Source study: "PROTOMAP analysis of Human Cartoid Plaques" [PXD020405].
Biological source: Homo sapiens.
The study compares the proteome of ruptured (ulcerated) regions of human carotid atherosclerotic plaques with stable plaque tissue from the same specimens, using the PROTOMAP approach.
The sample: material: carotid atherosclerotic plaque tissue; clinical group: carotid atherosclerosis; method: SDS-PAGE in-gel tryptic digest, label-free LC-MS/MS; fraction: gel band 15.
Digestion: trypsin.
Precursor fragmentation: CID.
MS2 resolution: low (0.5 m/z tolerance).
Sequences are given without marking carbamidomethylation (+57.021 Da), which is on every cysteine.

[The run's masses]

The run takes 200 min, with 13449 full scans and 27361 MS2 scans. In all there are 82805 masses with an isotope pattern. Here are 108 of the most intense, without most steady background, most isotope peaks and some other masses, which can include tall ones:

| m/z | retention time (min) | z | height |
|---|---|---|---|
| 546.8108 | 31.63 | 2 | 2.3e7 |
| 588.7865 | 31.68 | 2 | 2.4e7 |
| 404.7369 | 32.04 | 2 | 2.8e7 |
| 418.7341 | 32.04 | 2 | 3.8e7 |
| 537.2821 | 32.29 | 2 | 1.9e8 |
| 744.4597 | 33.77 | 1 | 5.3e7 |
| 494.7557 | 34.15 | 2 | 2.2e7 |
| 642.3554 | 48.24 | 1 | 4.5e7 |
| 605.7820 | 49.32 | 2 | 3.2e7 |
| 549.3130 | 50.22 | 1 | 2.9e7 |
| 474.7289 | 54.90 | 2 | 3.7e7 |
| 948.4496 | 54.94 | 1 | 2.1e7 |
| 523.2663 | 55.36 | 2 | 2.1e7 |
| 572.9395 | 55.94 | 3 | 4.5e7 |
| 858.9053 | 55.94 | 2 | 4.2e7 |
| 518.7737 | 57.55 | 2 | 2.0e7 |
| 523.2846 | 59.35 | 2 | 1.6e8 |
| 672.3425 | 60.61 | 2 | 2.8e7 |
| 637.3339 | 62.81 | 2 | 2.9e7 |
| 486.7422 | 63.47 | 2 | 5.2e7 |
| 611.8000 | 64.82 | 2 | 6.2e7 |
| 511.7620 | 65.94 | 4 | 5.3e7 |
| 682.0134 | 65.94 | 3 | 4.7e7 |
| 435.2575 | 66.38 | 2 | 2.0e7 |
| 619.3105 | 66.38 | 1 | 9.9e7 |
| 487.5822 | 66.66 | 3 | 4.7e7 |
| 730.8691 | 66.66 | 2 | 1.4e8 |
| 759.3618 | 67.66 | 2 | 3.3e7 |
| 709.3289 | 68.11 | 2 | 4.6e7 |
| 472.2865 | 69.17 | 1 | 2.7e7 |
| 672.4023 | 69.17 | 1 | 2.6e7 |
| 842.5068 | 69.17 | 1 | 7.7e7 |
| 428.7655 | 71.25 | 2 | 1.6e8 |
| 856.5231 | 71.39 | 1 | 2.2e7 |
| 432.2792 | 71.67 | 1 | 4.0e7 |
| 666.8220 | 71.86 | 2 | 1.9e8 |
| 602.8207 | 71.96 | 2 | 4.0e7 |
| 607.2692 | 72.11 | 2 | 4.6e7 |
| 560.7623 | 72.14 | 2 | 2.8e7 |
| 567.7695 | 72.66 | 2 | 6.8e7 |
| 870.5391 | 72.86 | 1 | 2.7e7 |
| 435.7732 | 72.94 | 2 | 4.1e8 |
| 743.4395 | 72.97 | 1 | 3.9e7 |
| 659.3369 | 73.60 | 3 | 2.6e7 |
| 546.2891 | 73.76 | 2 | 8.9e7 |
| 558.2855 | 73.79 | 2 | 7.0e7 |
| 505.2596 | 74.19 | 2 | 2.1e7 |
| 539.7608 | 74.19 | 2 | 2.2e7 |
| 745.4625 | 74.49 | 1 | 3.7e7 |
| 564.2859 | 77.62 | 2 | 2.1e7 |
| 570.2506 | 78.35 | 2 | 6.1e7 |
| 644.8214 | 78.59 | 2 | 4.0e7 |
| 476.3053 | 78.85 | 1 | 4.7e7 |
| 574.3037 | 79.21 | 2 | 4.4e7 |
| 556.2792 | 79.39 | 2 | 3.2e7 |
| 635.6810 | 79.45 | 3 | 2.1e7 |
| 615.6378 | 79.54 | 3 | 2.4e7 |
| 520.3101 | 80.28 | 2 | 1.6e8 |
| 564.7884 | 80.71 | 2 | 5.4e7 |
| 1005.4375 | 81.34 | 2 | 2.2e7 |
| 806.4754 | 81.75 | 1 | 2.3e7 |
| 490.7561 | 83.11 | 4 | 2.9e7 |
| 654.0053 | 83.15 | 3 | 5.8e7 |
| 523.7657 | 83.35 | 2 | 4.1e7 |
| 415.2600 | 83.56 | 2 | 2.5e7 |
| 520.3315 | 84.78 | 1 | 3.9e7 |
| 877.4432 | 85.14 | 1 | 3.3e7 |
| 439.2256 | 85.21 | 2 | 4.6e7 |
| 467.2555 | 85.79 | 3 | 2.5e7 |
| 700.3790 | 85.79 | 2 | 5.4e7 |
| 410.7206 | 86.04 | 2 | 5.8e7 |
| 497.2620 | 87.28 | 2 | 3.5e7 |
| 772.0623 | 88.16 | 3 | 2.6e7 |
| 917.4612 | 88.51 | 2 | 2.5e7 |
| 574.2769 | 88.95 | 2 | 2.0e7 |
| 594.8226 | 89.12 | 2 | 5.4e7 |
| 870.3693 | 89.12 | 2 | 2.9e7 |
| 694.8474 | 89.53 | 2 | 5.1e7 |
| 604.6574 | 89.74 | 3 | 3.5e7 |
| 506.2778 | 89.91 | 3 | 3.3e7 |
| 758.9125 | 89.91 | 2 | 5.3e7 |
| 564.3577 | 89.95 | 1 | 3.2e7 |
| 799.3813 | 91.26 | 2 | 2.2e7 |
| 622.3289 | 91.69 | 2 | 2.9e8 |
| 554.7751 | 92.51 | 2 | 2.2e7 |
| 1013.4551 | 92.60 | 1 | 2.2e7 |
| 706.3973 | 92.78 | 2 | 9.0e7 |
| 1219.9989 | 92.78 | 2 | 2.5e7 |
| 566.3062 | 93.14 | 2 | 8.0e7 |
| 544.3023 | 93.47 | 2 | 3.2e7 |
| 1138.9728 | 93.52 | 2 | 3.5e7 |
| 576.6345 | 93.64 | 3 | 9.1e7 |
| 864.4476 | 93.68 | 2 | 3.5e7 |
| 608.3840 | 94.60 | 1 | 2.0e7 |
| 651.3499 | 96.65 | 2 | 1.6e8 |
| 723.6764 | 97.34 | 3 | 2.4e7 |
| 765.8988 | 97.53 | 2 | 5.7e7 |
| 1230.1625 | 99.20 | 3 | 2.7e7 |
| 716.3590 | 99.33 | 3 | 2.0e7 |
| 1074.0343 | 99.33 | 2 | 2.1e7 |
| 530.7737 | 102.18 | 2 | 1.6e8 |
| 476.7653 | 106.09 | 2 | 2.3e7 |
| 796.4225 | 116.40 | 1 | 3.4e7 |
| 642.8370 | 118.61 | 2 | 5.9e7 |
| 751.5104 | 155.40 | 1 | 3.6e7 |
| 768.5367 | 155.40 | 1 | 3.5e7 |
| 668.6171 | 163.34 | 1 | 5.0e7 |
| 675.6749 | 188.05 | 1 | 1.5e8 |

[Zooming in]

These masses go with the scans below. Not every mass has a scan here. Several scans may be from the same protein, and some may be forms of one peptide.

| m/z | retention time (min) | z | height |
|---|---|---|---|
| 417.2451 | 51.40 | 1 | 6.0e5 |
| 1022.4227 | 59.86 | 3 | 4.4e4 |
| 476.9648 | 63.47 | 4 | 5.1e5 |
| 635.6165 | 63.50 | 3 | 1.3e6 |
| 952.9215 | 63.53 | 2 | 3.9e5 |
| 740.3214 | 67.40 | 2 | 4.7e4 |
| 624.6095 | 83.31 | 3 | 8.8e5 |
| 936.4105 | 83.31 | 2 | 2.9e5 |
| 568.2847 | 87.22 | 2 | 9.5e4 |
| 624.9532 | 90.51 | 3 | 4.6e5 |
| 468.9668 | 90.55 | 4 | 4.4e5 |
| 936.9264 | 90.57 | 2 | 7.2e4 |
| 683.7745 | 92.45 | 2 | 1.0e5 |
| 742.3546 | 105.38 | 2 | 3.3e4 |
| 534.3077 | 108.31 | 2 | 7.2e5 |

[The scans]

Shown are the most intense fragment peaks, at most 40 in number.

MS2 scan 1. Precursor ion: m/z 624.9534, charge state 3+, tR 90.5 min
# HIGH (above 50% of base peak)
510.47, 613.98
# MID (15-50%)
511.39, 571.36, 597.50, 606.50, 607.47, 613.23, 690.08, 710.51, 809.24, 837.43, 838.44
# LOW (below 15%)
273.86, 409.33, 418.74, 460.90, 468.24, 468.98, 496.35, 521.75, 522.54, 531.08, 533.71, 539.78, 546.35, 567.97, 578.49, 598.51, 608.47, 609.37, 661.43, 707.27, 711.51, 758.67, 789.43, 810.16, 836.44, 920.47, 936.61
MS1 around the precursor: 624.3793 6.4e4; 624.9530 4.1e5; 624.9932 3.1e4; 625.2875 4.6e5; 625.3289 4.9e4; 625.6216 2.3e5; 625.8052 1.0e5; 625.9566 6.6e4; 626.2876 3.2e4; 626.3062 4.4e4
Interpreted peaks: 409.33 [y3 +FSR]; 546.35 [y4 +H]; 273.86 [y4 2+]; 661.43 [y5 +D]; 789.43 [y6 +Q]; 920.47 [y7 +M]; 460.90 [y7 2+]; 510.47 [y8 2+ +V]; 567.97 [y9 2+ +D]; 690.08 [y11 2+ +ML]; 758.67 [y12 2+ +H]; 809.24 [y13 2+ +T]; 539.78 [y13 3+]; 836.44 [b7-H2O]; 418.74 [b7-H2O 2+]; 468.24 [b8-H2O 2+]
Peptide candidates: {"QQTHMLDVMQDHFSR": "99%"}
From: Clusterin (CLU, P10909)

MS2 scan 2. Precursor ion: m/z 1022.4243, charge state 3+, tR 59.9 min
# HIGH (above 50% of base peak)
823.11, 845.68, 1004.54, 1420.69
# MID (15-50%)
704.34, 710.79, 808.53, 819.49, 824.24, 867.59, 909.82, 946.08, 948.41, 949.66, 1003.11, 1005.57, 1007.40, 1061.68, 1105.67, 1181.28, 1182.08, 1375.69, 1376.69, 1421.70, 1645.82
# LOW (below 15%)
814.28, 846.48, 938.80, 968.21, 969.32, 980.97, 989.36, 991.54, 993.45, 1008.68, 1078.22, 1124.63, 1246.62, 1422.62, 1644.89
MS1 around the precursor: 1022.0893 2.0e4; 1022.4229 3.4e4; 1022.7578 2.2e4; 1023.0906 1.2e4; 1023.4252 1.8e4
Interpreted peaks: 704.34 [y6]; 819.49 [y7 +D]; 948.41 [y8 +E]; 1061.68 [y9 +L]; 1246.62 [y11 +GQ]; 1375.69 [y12 +E]; 1644.89 [y15 +PGD]; 823.11 [y15 2+]; 1105.67 [b9]; 1420.69 [b12 +EGE]; 710.79 [b12 2+]; 845.68 [b15 2+ +PGD]; 909.82 [b16 2+ +E]; 938.80 [b17 2+ +G]; 1181.28 [b21 2+]; 1376.69 [y12 iso1]; 1421.70 [b12 iso1]; 1645.82 [y15 iso1]
Peptide candidates: {"TECEGKREDEGEPGDEGQLEDEGNQEK picked at isotope +1": "90%"}
From: Transcription elongation factor A protein-like 5 (TCEAL5, Q5H9L2)

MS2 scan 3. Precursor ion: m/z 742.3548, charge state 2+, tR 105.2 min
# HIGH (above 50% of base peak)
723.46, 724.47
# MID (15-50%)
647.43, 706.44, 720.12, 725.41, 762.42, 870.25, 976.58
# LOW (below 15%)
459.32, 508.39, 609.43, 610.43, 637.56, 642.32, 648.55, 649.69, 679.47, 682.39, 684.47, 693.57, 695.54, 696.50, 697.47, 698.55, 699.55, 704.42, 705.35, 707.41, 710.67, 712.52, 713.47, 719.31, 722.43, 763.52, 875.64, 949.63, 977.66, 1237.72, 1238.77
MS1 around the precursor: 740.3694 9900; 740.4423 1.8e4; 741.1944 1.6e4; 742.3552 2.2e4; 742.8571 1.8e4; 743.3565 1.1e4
Interpreted peaks: 459.32 [y4]; 647.43 [y6 +GM]; 762.42 [y7 +D]; 875.64 [y8 +I]; 976.58 [y9 +T]; 1237.72 [y11 +NF]; 508.39 [b4]; 609.43 [b5 +T]; 722.43 [b6 +I]; 610.43 [y11-H2O 2+]; 704.42 [b6-H2O]; 705.35 [b6-NH3]; 648.55 [y6 iso1]; 763.52 [y7 iso1]; 977.66 [y9 iso1]; 1238.77 [y11 iso1]
Peptide candidates: {"VM(+15.99)NFTIDGMGNLR": "99%"}
From: Delta-sarcoglycan (SGCD, Q92629)

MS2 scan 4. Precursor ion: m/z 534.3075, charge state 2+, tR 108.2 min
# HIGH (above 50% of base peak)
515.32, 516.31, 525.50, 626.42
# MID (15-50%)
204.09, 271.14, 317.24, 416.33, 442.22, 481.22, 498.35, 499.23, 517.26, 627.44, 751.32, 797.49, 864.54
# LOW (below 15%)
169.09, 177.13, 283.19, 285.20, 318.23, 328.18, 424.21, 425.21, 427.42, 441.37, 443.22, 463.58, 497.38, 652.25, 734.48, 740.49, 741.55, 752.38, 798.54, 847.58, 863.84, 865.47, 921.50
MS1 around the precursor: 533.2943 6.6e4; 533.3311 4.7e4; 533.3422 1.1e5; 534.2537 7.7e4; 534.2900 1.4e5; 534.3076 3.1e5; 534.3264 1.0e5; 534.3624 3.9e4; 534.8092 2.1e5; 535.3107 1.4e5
Interpreted peaks: 204.09 [y2 +GK]; 317.24 [y3 +L]; 416.33 [y4 +V]; 626.42 [y6 +PI]; 740.49 [y7 +N]; 797.49 [y8 +G]; 271.14 [b2 +(+27.99)-LE]; 328.18 [b3 +G]; 442.22 [b4 +N]; 652.25 [b6 +PI]; 751.32 [b7 +V]; 864.54 [b8 +L]; 921.50 [b9 +G]; 424.21 [b4-H2O]; 734.48 [b7-NH3]; 847.58 [b8-NH3]; 525.50 [prec-H2O 2+]; 443.22 [b4 iso1]; 627.44 [y6 iso1]; 741.55 [y7 iso1]; 752.38 [b7 iso1]; 798.54 [y8 iso1]; 865.47 [b8 iso1]
Peptide candidates: {"(+27.99)-LEGNPIVLGK": "80%"}
From: Mimecan (OGN, P20774), if the peptide is right

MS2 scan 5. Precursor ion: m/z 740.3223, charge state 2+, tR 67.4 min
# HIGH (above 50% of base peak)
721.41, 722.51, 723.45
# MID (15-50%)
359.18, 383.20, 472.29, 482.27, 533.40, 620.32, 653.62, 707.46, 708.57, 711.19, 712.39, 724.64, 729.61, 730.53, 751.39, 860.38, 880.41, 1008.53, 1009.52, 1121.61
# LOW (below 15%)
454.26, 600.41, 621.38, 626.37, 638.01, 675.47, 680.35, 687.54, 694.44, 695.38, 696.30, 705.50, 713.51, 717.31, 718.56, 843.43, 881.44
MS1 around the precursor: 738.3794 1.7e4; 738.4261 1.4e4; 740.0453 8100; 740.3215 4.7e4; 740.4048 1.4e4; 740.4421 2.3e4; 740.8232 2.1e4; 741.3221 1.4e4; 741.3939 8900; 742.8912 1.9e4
Interpreted peaks: 533.40 [y5]; 620.32 [y6 +S]; 751.39 [y7 +M]; 880.41 [y8 +E]; 1008.53 [y9 +Q]; 1121.61 [y10 +L]; 359.18 [b3 +DNE]; 472.29 [b4 +L]; 600.41 [b5 +Q]; 860.38 [b7 +EM]; 454.26 [b4-H2O]; 712.39 [b6-NH3]; 843.43 [b7-NH3]; 621.38 [y6 iso1]; 881.44 [y8 iso1]; 1009.52 [y9 iso1]
Peptide candidates: {"DNELQEMSNQGSK": "99%"}
From: Clusterin (CLU, P10909)

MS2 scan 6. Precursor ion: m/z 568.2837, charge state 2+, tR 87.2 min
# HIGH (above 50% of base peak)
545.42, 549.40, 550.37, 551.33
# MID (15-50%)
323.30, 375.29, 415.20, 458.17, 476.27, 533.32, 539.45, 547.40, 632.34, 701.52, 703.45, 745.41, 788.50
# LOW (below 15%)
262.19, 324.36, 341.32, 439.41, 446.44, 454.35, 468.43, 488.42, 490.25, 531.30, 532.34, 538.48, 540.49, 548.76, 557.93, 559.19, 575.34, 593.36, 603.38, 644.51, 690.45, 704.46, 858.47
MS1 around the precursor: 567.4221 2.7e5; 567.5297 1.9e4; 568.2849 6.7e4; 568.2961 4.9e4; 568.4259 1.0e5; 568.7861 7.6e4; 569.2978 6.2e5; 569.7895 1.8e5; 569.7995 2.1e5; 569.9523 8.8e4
Interpreted peaks: 375.29 [y3 +EVK]; 446.44 [y4 +A]; 533.32 [y5 +S]; 703.45 [y7 +GL]; 490.25 [b5]; 603.38 [b6 +L]; 690.45 [b7 +S]; 415.20 [b4-H2O]; 575.34 [a6]; 559.19 [prec-H2O 2+]; 704.46 [y7 iso1]
Peptide candidates: {"(+27.99)-GPSYGLSAEVK": "45%", "GPS(+27.99)YGLSAEVK": "35%"}
From: Calponin-3 (CNN3, Q15417) (or a close relative), if the peptide is right

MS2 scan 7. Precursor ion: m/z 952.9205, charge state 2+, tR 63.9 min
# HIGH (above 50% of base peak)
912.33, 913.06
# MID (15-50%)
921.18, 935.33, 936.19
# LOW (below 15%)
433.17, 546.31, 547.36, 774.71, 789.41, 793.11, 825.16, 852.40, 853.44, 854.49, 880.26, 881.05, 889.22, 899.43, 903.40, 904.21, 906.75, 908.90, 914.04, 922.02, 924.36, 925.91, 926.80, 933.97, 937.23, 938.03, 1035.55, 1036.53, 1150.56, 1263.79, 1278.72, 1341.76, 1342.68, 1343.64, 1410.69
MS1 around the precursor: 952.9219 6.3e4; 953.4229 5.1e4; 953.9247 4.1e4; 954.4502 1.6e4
Relative to scan 1, the neutral mass is about 31.99 Da heavier. Shared peaks include that scan's y4 and y6. Shifted by that mass, divided by the ion's charge: that scan's y13 2+ to 825.16.
Interpreted peaks: 546.31 [y4]; 789.41 [y6 +QD]; 1035.55 [y8 +VM(+15.99)]; 1150.56 [y9 +D]; 1263.79 [y10 +L]; 1410.69 [y11 +M(+15.99)]; 825.16 [y13 2+ +TH]; 852.40 [b7-H2O]; 853.44 [b7-NH3]; 1341.76 [b11-H2O]; 1342.68 [b11-NH3]; 547.36 [y4 iso1]; 854.49 [b7-NH3 iso1]; 1036.53 [y8 iso1]; 1343.64 [b11-NH3 iso1]
Peptide candidates: {"QQTHM(+15.99)LDVM(+15.99)QDHFSR": "99%"}
From: Clusterin (CLU, P10909)

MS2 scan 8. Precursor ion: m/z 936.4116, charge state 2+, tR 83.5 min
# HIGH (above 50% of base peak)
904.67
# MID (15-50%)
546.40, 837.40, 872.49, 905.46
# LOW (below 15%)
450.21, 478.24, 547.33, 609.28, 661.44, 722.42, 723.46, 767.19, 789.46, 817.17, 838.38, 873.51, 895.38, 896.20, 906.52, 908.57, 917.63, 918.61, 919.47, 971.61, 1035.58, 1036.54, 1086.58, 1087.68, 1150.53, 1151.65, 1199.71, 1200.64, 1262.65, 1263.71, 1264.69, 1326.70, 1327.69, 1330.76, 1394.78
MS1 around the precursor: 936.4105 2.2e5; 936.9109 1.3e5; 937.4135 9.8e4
Compared with scan 7, this peptide measures about 33.02 Da lighter. The peaks in common include scan 7's y4, y6, y8, y9 and y10.
Interpreted peaks: 546.40 [y4]; 661.44 [y5 +D]; 789.46 [y6 +Q]; 1035.58 [y8 +VM(+15.99)]; 1150.53 [y9 +D]; 1263.71 [y10 +L]; 1394.78 [y11 +M]; 817.17 [y13 2+ +TH]; 478.24 [b4]; 609.28 [b5 +M]; 722.42 [b6 +L]; 837.40 [b7 +D]; 1326.70 [b11]; 450.21 [a4]; 908.57 [a8]; 918.61 [b8-H2O or y7-H2O]; 547.33 [y4 iso1]; 838.38 [b7 iso1]; 1036.54 [y8 iso1]; 1151.65 [y9 iso1]; 1264.69 [y10 iso1]; 1327.69 [b11 iso1]
Peptide candidates: {"(-17.03)-QQTHMLDVM(+15.99)QDHFSR": "99%"}
From: Clusterin (CLU, P10909)

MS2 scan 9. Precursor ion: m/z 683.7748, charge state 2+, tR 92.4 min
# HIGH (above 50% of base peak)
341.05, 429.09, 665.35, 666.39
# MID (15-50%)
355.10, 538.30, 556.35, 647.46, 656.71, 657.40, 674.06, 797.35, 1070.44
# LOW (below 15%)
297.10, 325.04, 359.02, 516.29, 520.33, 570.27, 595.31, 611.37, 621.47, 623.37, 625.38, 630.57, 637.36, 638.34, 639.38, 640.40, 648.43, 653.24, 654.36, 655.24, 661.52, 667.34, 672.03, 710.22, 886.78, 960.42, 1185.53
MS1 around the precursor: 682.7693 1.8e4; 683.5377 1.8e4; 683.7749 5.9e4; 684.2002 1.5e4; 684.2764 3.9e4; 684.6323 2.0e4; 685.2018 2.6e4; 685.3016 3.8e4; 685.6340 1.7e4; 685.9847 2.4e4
Interpreted peaks: 297.10 [y2 +DY]; 595.31 [y5 +QGI]; 710.22 [y6 +D]; 797.35 [y7 +S]; 960.42 [y8 +Y]; 570.27 [b4]; 657.40 [b5 +S]; 1070.44 [b9]; 1185.53 [b10 +D]
Peptide candidates: {"DYQYSDQGIDY": "99%"}
From: Calponin-3 (CNN3, Q15417)

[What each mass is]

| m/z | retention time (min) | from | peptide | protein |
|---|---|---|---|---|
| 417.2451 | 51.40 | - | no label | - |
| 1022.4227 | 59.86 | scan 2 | TECEGKREDEGEPGDEGQLEDEGNQEK picked at isotope +1 | TCEAL5 |
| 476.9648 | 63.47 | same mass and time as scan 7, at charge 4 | QQTHM(+15.99)LDVM(+15.99)QDHFSR | CLU |
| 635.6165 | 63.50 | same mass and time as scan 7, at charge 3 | QQTHM(+15.99)LDVM(+15.99)QDHFSR | CLU |
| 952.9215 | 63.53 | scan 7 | QQTHM(+15.99)LDVM(+15.99)QDHFSR | CLU |
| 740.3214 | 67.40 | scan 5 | DNELQEMSNQGSK | CLU |
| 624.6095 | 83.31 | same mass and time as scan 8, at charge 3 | (-17.03)-QQTHMLDVM(+15.99)QDHFSR | CLU |
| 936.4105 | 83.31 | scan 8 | (-17.03)-QQTHMLDVM(+15.99)QDHFSR | CLU |
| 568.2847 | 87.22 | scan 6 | (+27.99)-GPSYGLSAEVK (only a guess) | CNN3 (or a close relative), if the peptide is right |
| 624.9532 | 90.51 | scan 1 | QQTHMLDVMQDHFSR | CLU |
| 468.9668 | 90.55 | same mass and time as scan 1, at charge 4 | QQTHMLDVMQDHFSR | CLU |
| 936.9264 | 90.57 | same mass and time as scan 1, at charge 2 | QQTHMLDVMQDHFSR | CLU |
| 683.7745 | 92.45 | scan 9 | DYQYSDQGIDY | CNN3 |
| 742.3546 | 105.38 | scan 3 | VM(+15.99)NFTIDGMGNLR | SGCD |
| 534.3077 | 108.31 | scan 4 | (+27.99)-LEGNPIVLGK (uncertain) | OGN, if the peptide is right |

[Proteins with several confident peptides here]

- Scans 1, 5, 7 and 8: 2 peptides of Clusterin (CLU, P10909). These scans cover residues 28-40 and 168-182 of its 449 residues.